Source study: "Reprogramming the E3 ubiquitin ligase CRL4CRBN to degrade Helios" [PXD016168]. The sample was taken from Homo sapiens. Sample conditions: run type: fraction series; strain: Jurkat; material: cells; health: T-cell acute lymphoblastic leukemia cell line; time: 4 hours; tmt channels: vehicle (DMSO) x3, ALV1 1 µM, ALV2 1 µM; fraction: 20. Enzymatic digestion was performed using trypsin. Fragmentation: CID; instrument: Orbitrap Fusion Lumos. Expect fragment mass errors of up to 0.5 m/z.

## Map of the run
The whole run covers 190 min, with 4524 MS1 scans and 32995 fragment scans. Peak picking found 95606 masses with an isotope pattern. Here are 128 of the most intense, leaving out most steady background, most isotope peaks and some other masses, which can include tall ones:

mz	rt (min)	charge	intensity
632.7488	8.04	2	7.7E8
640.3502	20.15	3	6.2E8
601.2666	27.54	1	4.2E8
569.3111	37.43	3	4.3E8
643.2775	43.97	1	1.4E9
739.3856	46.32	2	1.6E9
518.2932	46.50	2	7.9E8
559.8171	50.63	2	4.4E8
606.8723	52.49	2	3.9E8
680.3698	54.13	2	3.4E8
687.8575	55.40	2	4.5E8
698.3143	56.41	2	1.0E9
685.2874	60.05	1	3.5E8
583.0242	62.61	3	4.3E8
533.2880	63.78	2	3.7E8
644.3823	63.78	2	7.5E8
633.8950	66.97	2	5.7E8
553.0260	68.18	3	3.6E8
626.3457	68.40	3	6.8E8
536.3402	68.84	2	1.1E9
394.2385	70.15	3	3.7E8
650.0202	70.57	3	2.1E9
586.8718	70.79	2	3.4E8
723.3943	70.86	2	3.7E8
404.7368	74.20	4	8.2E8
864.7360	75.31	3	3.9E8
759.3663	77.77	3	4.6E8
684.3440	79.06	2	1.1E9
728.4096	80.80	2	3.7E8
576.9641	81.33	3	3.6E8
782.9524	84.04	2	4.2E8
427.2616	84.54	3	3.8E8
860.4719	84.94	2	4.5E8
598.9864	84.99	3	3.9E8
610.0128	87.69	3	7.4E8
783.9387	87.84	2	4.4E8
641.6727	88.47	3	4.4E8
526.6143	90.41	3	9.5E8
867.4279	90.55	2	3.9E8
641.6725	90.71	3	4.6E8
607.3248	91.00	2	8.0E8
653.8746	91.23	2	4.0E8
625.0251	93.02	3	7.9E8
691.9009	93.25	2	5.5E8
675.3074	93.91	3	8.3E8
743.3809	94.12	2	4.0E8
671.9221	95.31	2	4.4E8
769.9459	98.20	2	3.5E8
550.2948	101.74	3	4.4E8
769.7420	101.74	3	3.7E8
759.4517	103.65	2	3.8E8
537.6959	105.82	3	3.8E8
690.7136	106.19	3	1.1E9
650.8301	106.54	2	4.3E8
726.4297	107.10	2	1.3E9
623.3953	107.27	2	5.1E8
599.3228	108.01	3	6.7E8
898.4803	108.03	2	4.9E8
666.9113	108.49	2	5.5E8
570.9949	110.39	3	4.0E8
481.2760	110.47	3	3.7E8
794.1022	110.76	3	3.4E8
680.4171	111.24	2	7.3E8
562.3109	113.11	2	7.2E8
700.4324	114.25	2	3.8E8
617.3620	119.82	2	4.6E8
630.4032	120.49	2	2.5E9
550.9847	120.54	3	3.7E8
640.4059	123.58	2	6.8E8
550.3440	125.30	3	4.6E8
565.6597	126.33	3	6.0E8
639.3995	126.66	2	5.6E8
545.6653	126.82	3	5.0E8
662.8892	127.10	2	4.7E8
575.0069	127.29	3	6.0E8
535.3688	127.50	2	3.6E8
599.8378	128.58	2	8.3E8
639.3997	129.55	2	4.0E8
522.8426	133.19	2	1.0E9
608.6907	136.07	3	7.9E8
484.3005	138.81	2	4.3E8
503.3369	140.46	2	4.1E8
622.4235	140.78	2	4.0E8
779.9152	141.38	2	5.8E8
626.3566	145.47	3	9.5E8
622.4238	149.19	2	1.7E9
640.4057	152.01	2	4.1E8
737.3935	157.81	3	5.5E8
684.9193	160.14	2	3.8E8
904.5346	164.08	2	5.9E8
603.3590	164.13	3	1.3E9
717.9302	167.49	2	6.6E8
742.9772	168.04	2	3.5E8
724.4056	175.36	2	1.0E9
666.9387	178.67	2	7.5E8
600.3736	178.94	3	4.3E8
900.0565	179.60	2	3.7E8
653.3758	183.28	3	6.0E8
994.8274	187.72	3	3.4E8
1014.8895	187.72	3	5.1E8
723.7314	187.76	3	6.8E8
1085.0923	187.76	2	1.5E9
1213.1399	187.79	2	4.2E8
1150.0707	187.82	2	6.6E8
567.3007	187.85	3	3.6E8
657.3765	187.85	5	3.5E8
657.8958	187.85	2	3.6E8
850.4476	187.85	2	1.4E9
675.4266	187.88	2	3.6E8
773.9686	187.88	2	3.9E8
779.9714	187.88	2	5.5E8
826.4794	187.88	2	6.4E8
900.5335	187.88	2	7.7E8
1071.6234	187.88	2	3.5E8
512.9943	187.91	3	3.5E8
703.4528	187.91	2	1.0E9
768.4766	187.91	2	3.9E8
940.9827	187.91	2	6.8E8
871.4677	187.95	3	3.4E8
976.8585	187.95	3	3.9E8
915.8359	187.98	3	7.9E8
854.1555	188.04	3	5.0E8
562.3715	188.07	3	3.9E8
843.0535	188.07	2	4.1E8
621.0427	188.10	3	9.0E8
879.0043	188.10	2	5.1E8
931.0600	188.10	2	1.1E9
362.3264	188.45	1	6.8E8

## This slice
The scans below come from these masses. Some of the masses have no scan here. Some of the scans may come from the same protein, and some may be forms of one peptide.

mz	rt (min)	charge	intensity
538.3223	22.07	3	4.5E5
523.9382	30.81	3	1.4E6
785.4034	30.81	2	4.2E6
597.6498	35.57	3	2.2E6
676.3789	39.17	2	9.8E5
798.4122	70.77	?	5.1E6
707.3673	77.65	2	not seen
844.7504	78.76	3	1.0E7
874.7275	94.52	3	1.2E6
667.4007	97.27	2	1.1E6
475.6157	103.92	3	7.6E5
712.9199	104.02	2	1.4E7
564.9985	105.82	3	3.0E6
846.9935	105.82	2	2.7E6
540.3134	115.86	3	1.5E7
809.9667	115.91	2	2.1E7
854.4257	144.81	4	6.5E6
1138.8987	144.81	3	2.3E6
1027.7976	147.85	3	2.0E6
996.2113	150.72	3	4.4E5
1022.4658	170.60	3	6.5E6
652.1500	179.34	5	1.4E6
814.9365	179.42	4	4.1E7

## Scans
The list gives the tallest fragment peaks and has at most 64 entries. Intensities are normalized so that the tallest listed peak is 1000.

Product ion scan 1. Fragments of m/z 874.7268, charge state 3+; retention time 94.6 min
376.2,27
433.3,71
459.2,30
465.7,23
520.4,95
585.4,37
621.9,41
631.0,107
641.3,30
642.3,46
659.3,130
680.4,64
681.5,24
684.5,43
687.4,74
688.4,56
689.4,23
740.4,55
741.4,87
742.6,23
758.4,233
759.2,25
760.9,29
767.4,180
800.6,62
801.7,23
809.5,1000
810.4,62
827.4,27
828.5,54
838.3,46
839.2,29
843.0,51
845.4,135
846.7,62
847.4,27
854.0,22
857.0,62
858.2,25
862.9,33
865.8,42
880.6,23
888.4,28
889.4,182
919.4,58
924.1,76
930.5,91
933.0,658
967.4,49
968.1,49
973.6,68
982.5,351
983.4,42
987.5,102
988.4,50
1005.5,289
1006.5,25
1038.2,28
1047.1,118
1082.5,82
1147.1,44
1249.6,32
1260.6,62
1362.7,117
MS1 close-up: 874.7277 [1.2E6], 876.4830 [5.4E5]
First choice: NSQEAEVSC[Carbamidomethyl]PFIDNTYSC[Carbamidomethyl]SGK[TMT6plex] (0.99)
Protein: RanBP-type and C3HC4-type zinc finger-containing protein 1 (RBCK1, Q9BYM8)
Peak labels:
809.5  y12(2+)
933.0  y14(2+)
982.5  y15(2+)
1005.5  b9
758.4  b7
889.4  y13(2+)
767.4  y5
845.4  b8
659.3  b6
1047.1  y16(2+)
1362.7  b12
631.0  y9(2+)
987.5  b9-H2O
520.4  y3
930.5  y6
741.4  b7-NH3
1082.5  y17(2+)
687.4  y10(2+)
433.3  y2
680.4  y4
1260.6  y9
740.4  b7-H2O
828.5  b8-NH3
642.3  b6-NH3
1147.1  y18(2+)
1249.6  b11
641.3  b6-H2O
459.2  b4
760.9  y11(2+)
827.4  b8-H2O
1006.5  b9 13C
759.2  b7 13C
681.5  y4 13C
742.6  b7-NH3 13C

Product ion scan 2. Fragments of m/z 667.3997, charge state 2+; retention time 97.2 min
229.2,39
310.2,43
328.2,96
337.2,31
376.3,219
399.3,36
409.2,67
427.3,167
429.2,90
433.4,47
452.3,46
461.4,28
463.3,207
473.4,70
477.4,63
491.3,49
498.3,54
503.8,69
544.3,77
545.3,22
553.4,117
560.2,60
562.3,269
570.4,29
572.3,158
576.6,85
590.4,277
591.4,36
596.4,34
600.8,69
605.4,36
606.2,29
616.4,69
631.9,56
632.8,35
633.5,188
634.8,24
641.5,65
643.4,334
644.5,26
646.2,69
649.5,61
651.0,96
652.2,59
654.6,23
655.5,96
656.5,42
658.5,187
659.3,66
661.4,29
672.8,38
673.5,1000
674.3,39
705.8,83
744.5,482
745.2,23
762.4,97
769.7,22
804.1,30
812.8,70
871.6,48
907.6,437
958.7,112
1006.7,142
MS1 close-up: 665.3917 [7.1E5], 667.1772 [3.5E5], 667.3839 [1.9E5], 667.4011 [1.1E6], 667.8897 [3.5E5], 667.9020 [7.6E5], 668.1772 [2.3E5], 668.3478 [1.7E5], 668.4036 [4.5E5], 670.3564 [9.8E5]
First choice: EVVVYAPLSK[TMT6plex] (0.99)
Protein: Lymphoid-specific helicase (HELLS, Q9NRZ9)
Peak labels:
673.5  y4
744.5  y5
907.6  y6
643.4  b6-H2O
590.4  b5
562.3  a5
376.3  y1
463.3  y2
658.5  precursor-H2O(2+)
427.3  b4
572.3  b5-H2O
1006.7  y7
553.4  y8(2+)
958.7  b9
655.5  y4-H2O
328.2  b3
503.8  y7(2+)
409.2  b4-H2O
871.6  b8
310.2  b3-H2O
229.2  b2
674.3  y4 13C
399.3  a4
591.4  b5 13C
661.4  b6
644.5  b6-H2O 13C

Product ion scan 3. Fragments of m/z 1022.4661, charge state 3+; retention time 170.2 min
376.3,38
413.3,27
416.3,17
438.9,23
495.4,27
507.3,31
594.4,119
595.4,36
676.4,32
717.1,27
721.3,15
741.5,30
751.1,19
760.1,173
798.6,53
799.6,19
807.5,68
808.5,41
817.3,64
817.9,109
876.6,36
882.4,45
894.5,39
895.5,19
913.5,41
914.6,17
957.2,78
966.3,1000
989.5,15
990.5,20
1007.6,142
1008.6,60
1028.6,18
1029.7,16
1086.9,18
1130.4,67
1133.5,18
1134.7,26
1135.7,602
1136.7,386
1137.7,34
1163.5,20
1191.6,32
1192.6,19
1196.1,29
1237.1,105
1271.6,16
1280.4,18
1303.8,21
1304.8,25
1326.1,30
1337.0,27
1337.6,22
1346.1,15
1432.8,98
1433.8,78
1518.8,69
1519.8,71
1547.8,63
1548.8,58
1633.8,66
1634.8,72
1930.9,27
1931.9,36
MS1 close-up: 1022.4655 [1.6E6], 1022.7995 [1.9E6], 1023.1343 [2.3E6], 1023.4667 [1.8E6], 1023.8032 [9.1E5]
First choice: [TMT6plex]-GEPYMSIQPAEDPDDYDDGFSMK[TMT6plex] (0.99)
Protein: SWI/SNF-related matrix-associated actin-dependent regulator of chromatin subfamily E member 1 (SMARCE1, Q969G3)
Peak labels:
966.3  y15(2+)
1135.7  b8
1136.7  b8 13C
760.1  y11(2+)
1007.6  b7
594.4  y3
1432.8  b11
1433.8  b11 13C
1634.8  y12 13C
1518.8  y11
807.5  b5
1633.8  y12
817.3  y12(2+)
1547.8  b12
1008.6  b7 13C
1548.8  b12 13C
798.6  y5
913.5  y6
894.5  b6
376.3  y1
595.4  y3 13C
1931.9  y15 13C
876.6  b6-H2O
676.4  b4
1191.6  y8
507.3  y2
741.5  y4
495.4  b3-H2O
717.1  b11(2+)
1930.9  y15
1134.7  b18(2+)
1303.8  b10
799.6  y5 13C
1192.6  y8 13C
1028.6  y7
914.6  y6 13C
416.3  b2

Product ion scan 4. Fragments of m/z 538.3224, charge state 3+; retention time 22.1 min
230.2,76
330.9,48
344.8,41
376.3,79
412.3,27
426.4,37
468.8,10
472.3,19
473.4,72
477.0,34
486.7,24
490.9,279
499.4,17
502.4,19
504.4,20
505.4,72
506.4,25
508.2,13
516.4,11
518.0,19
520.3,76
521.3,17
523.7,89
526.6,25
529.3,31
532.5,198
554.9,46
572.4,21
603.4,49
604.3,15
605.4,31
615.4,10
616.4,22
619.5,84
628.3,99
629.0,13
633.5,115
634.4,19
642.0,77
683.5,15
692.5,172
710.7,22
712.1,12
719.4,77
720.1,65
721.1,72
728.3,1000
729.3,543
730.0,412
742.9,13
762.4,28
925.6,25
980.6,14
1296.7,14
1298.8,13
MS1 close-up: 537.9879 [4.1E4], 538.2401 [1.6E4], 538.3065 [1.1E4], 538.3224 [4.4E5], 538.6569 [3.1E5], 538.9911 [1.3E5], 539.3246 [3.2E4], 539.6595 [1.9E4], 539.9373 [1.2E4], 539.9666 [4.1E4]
First choice: [TMT6plex]-TK[TMT6plex]YEQEK[TMT6plex] (0.99)
Protein: Serine/threonine-protein phosphatase 4 regulatory subunit 3B (PPP4R3B, Q5MIZ7)
Peak labels:
490.9  b4(2+)
532.5  precursor-H2O(3+)
633.5  y3
619.5  b6(2+)
376.3  y1
642.0  y6(2+)
505.4  y2
554.9  b5(2+)
344.8  b2(2+)
426.4  b3(2+)
762.4  y4
506.4  y2 13C
925.6  y5
616.4  y3-NH3
634.4  y3 13C

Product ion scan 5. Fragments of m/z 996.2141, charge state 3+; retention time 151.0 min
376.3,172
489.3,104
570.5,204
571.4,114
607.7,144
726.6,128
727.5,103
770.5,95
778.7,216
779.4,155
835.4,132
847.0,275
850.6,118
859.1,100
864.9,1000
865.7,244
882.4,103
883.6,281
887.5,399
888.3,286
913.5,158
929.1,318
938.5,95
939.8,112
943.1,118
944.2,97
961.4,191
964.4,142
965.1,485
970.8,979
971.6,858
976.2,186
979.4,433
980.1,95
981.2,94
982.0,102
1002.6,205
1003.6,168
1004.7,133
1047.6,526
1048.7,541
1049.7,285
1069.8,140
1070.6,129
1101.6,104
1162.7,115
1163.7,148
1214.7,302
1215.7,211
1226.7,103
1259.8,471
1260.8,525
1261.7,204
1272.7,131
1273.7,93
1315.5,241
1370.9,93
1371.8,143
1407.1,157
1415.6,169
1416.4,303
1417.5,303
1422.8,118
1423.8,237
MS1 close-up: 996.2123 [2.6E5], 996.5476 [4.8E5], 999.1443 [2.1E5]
First choice: [TMT6plex]-ETTYYDVLGVK[TMT6plex]PN[Deamidated]ATQEELK[TMT6plex] (0.95)
Protein: DnaJ homolog subfamily A member 1 (DNAJA1, P31689)
Peak labels:
864.9  b11(2+)
970.8  b13(2+)
1047.6  y7
1259.8  y9
887.5  b5 or y12(2+)
1214.7  b8
1215.7  b8 13C
1002.6  b6
376.3  y1
1162.7  y8
1101.6  b7
1370.9  b10

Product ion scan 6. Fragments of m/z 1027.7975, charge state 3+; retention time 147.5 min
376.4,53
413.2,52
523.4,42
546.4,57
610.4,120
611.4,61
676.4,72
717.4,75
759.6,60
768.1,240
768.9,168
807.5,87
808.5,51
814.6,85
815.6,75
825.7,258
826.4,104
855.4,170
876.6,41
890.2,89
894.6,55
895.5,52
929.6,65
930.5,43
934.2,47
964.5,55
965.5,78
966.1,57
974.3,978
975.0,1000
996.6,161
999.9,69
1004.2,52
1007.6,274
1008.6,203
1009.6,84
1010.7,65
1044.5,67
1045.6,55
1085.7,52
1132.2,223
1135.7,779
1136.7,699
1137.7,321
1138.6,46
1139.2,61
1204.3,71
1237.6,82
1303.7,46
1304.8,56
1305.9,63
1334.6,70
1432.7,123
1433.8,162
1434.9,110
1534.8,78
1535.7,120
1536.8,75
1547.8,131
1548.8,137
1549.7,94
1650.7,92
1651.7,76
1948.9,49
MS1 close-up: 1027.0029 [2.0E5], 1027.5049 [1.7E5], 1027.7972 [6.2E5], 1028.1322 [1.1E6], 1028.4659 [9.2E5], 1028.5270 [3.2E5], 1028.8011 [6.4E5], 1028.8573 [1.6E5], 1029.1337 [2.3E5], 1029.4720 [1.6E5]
Compared with scan 3, this peptide measures about 15.99 Da heavier. The peaks in common include that scan's b5, b6, b7, b8, b10, b11, b12 and y1. Moved by the same mass: scan 3's y2 to 523.4, y3 to 610.4, y5 to 814.6, y6 to 929.6, y7 to 1044.5.
First choice: [TMT6plex]-GEPYMSIQPAEDPDDYDDGFSM[Oxidation]K[TMT6plex] (0.99)
Protein: SWI/SNF-related matrix-associated actin-dependent regulator of chromatin subfamily E member 1 (SMARCE1, Q969G3)
Peak labels:
974.3  y15(2+)
1135.7  b8
1136.7  b8 13C
1007.6  b7
825.7  y12(2+)
768.1  y11(2+)
1008.6  b7 13C
1548.8  b12 13C
1547.8  b12
1432.7  b11
610.4  y3
890.2  y13(2+)
807.5  b5
814.6  y5
1534.8  y11
676.4  b4
1044.5  y7
929.6  y6
611.4  y3 13C
1304.8  y9-H2O
1045.6  y7 13C
894.6  b6
376.4  y1
1085.7  y17-H2O(2+)
808.5  b5 13C
1303.7  b10
930.5  y6 13C
523.4  y2
876.6  b6-H2O

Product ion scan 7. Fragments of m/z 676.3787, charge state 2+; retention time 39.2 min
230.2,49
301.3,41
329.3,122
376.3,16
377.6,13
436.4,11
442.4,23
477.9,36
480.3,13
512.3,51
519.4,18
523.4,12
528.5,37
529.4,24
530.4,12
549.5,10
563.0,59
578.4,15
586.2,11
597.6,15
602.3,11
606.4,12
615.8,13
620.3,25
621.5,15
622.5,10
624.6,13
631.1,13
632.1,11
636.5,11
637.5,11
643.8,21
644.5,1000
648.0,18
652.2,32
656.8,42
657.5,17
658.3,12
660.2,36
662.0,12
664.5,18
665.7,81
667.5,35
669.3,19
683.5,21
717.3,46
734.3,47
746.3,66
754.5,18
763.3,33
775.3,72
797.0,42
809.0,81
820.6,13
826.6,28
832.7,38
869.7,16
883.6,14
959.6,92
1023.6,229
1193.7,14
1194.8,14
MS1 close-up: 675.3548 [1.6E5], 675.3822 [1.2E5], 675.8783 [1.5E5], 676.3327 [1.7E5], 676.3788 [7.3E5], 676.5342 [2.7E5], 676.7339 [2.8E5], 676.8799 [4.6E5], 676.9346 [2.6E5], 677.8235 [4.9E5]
First choice: [TMT6plex]-VPC[Carbamidomethyl]ATAM[Oxidation]K[TMT6plex] (0.90)
Protein: RNA polymerase II-associated protein 1 (RPAP1, Q9BWH6)
Peak labels:
1023.6  y7
329.3  b1
512.3  y7(2+)
301.3  a1
667.5  precursor-H2O(2+)

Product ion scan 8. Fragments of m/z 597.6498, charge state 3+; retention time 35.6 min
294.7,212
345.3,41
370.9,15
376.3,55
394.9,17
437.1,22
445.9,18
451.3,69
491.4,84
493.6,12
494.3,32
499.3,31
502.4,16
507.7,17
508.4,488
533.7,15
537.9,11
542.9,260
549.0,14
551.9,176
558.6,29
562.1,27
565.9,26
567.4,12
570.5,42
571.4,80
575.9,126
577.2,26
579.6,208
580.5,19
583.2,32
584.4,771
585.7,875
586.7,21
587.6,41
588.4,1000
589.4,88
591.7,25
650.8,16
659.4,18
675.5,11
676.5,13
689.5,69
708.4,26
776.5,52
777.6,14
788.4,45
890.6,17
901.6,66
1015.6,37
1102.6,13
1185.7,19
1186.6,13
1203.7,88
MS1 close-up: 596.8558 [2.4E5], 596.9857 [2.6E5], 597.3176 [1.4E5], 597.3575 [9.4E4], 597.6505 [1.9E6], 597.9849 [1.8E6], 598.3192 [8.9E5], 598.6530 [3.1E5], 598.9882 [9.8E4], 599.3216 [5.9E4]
First choice: [TMT6plex]-HEYELNSTPDK[TMT6plex] (0.99)
Protein: Protein TASOR (TASOR, Q9UK61)
Peak labels:
588.4  y3
508.4  b6(2+)
542.9  b7-H2O(2+)
294.7  y3(2+)
551.9  b7(2+)
1203.7  b8
589.4  y3 13C
491.4  y2
571.4  y3-NH3
451.3  b5(2+)
689.5  y4
901.6  b5
376.3  y1
776.5  y5
788.4  b4
570.5  y3-H2O
345.3  y4(2+)
1015.6  b6
708.4  b10(2+)
659.4  b3
777.6  y5 13C
1102.6  b7

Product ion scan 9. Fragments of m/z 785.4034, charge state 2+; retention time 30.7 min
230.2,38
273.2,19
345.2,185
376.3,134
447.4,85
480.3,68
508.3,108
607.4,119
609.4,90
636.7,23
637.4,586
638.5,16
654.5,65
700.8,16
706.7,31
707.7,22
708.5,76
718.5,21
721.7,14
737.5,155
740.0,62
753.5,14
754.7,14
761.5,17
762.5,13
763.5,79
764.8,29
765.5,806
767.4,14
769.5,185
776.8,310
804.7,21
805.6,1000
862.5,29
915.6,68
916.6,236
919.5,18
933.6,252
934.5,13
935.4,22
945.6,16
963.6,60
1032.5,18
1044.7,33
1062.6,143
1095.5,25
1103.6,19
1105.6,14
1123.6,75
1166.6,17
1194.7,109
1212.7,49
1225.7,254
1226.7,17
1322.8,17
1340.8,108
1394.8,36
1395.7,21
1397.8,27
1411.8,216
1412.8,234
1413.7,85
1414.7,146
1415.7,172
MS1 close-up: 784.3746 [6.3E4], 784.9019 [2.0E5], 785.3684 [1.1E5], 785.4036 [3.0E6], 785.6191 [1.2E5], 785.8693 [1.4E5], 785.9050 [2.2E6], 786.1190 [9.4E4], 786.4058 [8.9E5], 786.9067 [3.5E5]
First choice: [TMT6plex]-DYEQPTC[Carbamidomethyl]AK[TMT6plex] (0.99)
Protein: Protein TASOR (TASOR, Q9UK61)
Peak labels:
805.6  y5
765.5  b4
637.4  b3
776.8  precursor-H2O(2+)
1225.7  y8
933.6  y6
916.6  y6-NH3
345.2  b1
737.5  a4
1062.6  y7
376.3  y1
607.4  y3
1194.7  b8
508.3  b2
609.4  a3
447.4  y2
708.5  y4
1123.6  b7
480.3  a2
915.6  y6-H2O
963.6  b6
1044.7  y7-H2O
862.5  b5
1095.5  a7
1226.7  y8 13C
638.5  b3 13C
1105.6  b7-H2O
934.5  y6 13C

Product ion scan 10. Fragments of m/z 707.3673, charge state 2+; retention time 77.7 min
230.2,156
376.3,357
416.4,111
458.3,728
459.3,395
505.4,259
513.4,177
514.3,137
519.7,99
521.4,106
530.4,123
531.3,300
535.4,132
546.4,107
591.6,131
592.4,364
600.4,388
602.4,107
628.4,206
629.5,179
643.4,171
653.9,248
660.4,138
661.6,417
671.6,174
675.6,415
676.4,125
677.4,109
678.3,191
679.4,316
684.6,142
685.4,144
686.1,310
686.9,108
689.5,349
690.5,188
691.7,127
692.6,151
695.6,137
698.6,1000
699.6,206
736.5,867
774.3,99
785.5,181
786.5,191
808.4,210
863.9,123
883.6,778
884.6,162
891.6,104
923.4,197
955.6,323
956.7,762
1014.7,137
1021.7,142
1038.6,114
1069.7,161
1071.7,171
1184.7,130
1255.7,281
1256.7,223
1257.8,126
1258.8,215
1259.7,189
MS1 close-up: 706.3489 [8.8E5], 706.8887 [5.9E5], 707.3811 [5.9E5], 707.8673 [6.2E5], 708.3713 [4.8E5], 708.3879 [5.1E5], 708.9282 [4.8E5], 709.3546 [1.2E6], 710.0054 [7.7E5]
First choice: TIANMFGSSEK[TMT6plex] (0.99)
Protein: Lymphoid-specific helicase (HELLS, Q9NRZ9)
Peak labels:
698.6  precursor-H2O(2+)
736.5  y5
883.6  y6
600.4  y9(2+)
592.4  y3
376.3  y1
679.4  y4
531.3  b5
505.4  y2
678.3  b6
513.4  b5-H2O
884.6  y6 13C
660.4  b6-H2O
1014.7  y7
1038.6  b10
891.6  b9-H2O

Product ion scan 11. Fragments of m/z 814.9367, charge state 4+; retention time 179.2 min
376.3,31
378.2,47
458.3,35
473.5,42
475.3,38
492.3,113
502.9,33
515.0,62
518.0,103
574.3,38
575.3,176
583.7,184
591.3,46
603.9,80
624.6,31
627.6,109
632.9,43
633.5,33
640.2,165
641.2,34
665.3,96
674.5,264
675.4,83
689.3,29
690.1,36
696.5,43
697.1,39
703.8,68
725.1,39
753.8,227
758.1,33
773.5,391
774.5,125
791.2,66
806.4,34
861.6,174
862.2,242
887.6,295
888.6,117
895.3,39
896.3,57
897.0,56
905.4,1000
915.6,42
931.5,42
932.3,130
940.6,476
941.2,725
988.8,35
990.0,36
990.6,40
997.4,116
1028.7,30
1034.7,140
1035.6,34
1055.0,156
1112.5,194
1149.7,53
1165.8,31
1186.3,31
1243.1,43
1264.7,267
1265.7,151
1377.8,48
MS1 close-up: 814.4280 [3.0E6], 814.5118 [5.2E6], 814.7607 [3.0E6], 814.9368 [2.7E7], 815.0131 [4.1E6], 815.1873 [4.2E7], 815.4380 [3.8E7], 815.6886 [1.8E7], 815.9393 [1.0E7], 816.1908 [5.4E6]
First choice: [TMT6plex]-ETDVVNFDDIASSENLLHLTANRPK[TMT6plex] (0.99)
Protein: CD2-associated protein (CD2AP, Q9Y5K6)
Peak labels:
905.4  y14(2+)
940.6  y15(2+)
773.5  b5
887.6  b6
1264.7  b9
674.5  b4
753.8  y11(2+)
1112.5  y18(2+)
583.7  y8(2+)
575.3  b3
861.6  y13(2+)
640.2  y9(2+)
1055.0  y17(2+)
1265.7  b9 13C
1034.7  b7
774.5  b5 13C
888.6  b6 13C
997.4  y16(2+)
627.6  y15(3+)
518.0  b7(2+)
665.3  y16(3+)
675.4  b4 13C
603.9  y14(3+)
515.0  y7(2+)
1149.7  b8
1377.8  b10
696.5  y10(2+)
915.6  y6
473.5  y2
458.3  y6(2+)
1035.6  b7 13C
376.3  y1
1165.8  y8
1028.7  y7

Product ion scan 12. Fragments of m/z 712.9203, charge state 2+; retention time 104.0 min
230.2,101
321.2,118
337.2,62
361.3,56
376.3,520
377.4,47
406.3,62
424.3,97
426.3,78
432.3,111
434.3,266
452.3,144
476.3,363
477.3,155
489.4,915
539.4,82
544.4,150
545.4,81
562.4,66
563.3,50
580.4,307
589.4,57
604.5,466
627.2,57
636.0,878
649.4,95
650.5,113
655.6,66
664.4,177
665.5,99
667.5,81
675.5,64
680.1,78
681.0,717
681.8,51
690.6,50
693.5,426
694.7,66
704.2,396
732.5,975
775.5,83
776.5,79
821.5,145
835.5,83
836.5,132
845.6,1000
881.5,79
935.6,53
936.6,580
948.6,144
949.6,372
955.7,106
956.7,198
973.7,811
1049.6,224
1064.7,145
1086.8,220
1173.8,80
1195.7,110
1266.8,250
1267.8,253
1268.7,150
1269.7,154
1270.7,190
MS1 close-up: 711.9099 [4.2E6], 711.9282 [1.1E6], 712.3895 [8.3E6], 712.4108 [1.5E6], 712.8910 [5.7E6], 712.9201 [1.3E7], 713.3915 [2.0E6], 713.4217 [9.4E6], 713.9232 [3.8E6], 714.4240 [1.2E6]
First choice: [TMT6plex]-M[Oxidation]LNQGFLK[TMT6plex] (0.99)
Protein: F-box only protein 28 (FBXO28, Q9NVF7)
Peak labels:
732.5  b4
489.4  y2
936.6  b6
376.3  y1
604.5  b3
693.5  y4
704.2  precursor-H2O(2+)
1049.6  b7
821.5  y5
675.5  y4-H2O
935.6  y6

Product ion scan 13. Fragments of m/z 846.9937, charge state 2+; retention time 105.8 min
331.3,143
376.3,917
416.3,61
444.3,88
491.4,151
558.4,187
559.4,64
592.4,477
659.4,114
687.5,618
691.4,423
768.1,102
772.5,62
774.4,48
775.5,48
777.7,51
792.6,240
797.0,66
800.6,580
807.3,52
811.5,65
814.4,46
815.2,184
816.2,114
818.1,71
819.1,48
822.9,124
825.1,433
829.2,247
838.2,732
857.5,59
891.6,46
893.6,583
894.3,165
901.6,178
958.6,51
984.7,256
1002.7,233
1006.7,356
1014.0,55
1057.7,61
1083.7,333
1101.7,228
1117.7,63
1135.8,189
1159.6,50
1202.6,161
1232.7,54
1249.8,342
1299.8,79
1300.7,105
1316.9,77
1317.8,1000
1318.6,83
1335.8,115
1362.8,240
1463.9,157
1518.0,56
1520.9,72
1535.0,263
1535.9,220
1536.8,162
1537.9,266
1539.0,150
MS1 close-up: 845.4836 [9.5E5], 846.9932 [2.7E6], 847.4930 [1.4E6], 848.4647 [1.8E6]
First choice: [TMT6plex]-TLNEITTVTDK[TMT6plex] (0.99)
Protein: C2 domain-containing protein 3 (C2CD3, Q4AC94)
Peak labels:
1317.8  b10
376.3  y1
838.2  precursor-H2O(2+)
687.5  b4
893.6  y6
800.6  b5
592.4  y3
691.4  y4
1006.7  y7
1249.8  y9
1083.7  b8-H2O
984.7  b7-H2O
1362.8  y10
792.6  y5
1002.7  b7
1101.7  b8
1135.8  y8
558.4  b3
901.6  b6
1202.6  b9
491.4  y2
331.3  b1
659.4  a4
1300.7  b10-NH3
444.3  b2
1318.6  b10 13C
1299.8  b10-H2O
559.4  b3 13C
1117.7  y8-H2O
772.5  a5
416.3  a2
1232.7  y9-NH3
774.4  y5-H2O

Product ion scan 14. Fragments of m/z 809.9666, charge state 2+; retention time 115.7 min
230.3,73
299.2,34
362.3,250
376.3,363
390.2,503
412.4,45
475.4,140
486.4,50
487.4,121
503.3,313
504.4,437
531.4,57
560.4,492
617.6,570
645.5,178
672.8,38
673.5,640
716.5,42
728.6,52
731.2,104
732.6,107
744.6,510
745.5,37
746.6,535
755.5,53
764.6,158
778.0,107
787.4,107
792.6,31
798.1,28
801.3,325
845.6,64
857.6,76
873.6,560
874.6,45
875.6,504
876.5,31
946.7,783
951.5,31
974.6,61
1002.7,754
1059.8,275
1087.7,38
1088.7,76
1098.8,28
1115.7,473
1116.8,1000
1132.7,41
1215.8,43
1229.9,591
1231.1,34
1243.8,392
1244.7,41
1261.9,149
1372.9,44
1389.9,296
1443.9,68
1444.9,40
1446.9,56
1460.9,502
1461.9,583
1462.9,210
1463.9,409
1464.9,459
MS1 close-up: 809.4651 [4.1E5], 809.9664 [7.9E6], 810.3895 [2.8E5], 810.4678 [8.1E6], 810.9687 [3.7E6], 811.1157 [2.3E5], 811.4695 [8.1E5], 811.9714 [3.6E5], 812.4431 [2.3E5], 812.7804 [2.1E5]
First choice: [TMT6plex]-C[Carbamidomethyl]LGLAEEIQK[TMT6plex] (0.99)
Protein: Biliverdin reductase A (BLVRA, P53004)
Peak labels:
1116.8  y8
946.7  y6
1002.7  b7
673.5  b4
1229.9  y9
617.6  y3
873.6  b6
746.6  y4
744.6  b5
875.6  y5
390.2  b1
560.4  b3
1115.7  b8
504.4  y2
1243.8  b9
376.3  y1
801.3  precursor-H2O(2+)
503.3  b2
1059.8  y7
362.3  a1
645.5  a4
475.4  a2
487.4  y2-NH3
857.6  y5-H2O
845.6  a6
974.6  a7
728.6  y4-H2O
486.4  y2-H2O
874.6  b6 13C
1215.8  a9
716.5  a5
1244.7  b9 13C
1087.7  a8
745.5  b5 13C
876.5  y5 13C
1098.8  y8-H2O

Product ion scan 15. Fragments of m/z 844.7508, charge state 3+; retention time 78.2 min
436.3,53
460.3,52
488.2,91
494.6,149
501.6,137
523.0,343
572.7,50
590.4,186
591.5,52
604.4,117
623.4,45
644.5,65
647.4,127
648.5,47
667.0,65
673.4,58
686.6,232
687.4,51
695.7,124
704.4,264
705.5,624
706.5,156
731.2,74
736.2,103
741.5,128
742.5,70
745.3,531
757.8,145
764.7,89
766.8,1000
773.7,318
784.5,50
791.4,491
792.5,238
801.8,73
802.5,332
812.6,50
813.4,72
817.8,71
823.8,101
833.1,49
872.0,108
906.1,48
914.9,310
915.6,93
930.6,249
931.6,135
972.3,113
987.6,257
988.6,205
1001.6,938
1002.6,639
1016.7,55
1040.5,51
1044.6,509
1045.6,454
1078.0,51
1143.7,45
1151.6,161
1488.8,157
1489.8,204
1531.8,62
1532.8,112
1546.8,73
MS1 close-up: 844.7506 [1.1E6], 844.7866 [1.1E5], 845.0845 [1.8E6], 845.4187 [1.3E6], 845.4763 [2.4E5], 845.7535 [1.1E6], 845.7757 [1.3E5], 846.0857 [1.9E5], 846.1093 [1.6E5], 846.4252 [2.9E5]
First choice: [TMT6plex]-TGSETPQAPM[Oxidation]SGVGPVSGGPGGFGR (0.99)
Protein: Paraspeckle component 1 (PSPC1, Q8WXF1)
Peak labels:
766.8  y17(2+)
1001.6  b8
1002.6  b8 13C
705.5  b5
745.3  b13(2+)
1044.6  y12
791.4  y9
523.0  y12(2+)
802.5  b6
773.7  b14(2+)
914.9  b17(2+) or y20(2+)
704.4  y8
987.6  y11
930.6  b7
792.5  y9 13C
686.6  b12-H2O(2+)
988.6  y11 13C
590.4  y6
1488.8  b13
706.5  b5 13C
494.6  y11(2+)
501.6  b8(2+)
931.6  b7 13C
647.4  y7
695.7  b12(2+)
604.4  b4
972.3  b19(2+)
736.2  b13-H2O(2+)
764.7  b14-H2O(2+)
801.8  y18(2+)
644.5  y15(2+)
1531.8  y17
436.3  y4
591.5  y6 13C
572.7  y13(2+)
784.5  b6-H2O
648.5  y7 13C
623.4  b10(2+)
1143.7  y13

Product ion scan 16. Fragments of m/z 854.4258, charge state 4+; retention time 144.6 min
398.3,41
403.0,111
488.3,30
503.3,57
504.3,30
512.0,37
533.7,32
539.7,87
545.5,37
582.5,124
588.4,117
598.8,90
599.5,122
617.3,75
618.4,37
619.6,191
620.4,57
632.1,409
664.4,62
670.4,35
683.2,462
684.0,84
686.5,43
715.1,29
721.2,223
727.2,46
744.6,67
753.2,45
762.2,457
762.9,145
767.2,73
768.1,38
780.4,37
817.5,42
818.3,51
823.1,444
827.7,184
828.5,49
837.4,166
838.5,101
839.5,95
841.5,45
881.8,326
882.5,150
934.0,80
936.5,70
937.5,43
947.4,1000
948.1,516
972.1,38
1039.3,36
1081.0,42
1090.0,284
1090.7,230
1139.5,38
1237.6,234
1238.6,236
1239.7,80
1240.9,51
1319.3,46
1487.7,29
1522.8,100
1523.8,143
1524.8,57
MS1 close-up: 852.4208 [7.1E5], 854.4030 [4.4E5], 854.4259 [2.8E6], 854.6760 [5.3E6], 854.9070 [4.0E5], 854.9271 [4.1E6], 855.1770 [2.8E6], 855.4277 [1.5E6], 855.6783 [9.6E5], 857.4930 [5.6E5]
First choice: [TMT6plex]-RPSYAPPPTPAPATQMPSTPGFVGYNPYSH (0.90)
Protein: SWI/SNF-related matrix-associated actin-dependent regulator of chromatin subfamily E member 1 (SMARCE1, Q969G3)
Peak labels:
947.4  b16(2+)
683.2  b11(2+)
762.2  y14(2+) or y6-H2O
881.8  b15(2+)
1090.0  b19(2+)
1237.6  y11
619.6  y11(2+)
827.7  y15(2+)
837.4  y7
882.5  y16-H2O(2+)
403.0  b5(2+)
838.5  y7 13C
1522.8  y14
598.8  b9(2+)
617.3  y5
936.5  y8
503.3  y4
937.5  y8 13C
817.5  b14(2+)
780.4  y6
618.4  y5 13C
1039.3  b18(2+)

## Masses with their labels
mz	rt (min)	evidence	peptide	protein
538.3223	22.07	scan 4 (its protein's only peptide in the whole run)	[TMT6plex]-TK[TMT6plex]YEQEK[TMT6plex]	PPP4R3B (rests on one peptide)
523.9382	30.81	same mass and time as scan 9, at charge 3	[TMT6plex]-DYEQPTC[Carbamidomethyl]AK[TMT6plex]	TASOR
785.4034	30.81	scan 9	[TMT6plex]-DYEQPTC[Carbamidomethyl]AK[TMT6plex]	TASOR
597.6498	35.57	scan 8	[TMT6plex]-HEYELNSTPDK[TMT6plex]	TASOR
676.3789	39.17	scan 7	[TMT6plex]-VPC[Carbamidomethyl]ATAM[Oxidation]K[TMT6plex]	RPAP1
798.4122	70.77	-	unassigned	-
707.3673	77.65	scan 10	TIANMFGSSEK[TMT6plex]	HELLS
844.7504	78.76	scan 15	[TMT6plex]-TGSETPQAPM[Oxidation]SGVGPVSGGPGGFGR	PSPC1
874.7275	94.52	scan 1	NSQEAEVSC[Carbamidomethyl]PFIDNTYSC[Carbamidomethyl]SGK[TMT6plex]	RBCK1
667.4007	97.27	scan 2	EVVVYAPLSK[TMT6plex]	HELLS
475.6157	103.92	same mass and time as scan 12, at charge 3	[TMT6plex]-M[Oxidation]LNQGFLK[TMT6plex]	FBXO28
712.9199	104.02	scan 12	[TMT6plex]-M[Oxidation]LNQGFLK[TMT6plex]	FBXO28
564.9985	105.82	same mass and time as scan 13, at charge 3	[TMT6plex]-TLNEITTVTDK[TMT6plex]	C2CD3
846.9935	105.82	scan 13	[TMT6plex]-TLNEITTVTDK[TMT6plex]	C2CD3
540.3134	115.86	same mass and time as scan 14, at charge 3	[TMT6plex]-C[Carbamidomethyl]LGLAEEIQK[TMT6plex]	BLVRA
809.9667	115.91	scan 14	[TMT6plex]-C[Carbamidomethyl]LGLAEEIQK[TMT6plex]	BLVRA
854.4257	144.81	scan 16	[TMT6plex]-RPSYAPPPTPAPATQMPSTPGFVGYNPYSH	SMARCE1
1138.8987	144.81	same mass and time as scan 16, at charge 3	[TMT6plex]-RPSYAPPPTPAPATQMPSTPGFVGYNPYSH	SMARCE1
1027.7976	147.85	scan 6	[TMT6plex]-GEPYMSIQPAEDPDDYDDGFSM[Oxidation]K[TMT6plex]	SMARCE1
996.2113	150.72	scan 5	[TMT6plex]-ETTYYDVLGVK[TMT6plex]PN[Deamidated]ATQEELK[TMT6plex]	DNAJA1
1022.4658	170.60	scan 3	[TMT6plex]-GEPYMSIQPAEDPDDYDDGFSMK[TMT6plex]	SMARCE1
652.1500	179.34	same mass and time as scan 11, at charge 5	[TMT6plex]-ETDVVNFDDIASSENLLHLTANRPK[TMT6plex]	CD2AP
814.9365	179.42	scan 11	[TMT6plex]-ETDVVNFDDIASSENLLHLTANRPK[TMT6plex]	CD2AP

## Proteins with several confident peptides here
- Scans 2 and 10: 2 peptides of Lymphoid-specific helicase (HELLS, Q9NRZ9). These scans cover residues 465-474 and 487-497 of its 838 residues.
- Scans 3, 6 and 16: 2 peptides of SWI/SNF-related matrix-associated actin-dependent regulator of chromatin subfamily E member 1 (SMARCE1, Q969G3). These scans cover residues 4-33 and 167-189 of its 411 residues.
- Scans 8 and 9: 2 peptides of Protein TASOR (TASOR, Q9UK61). These scans cover residues 812-822 and 824-832 of its 1670 residues.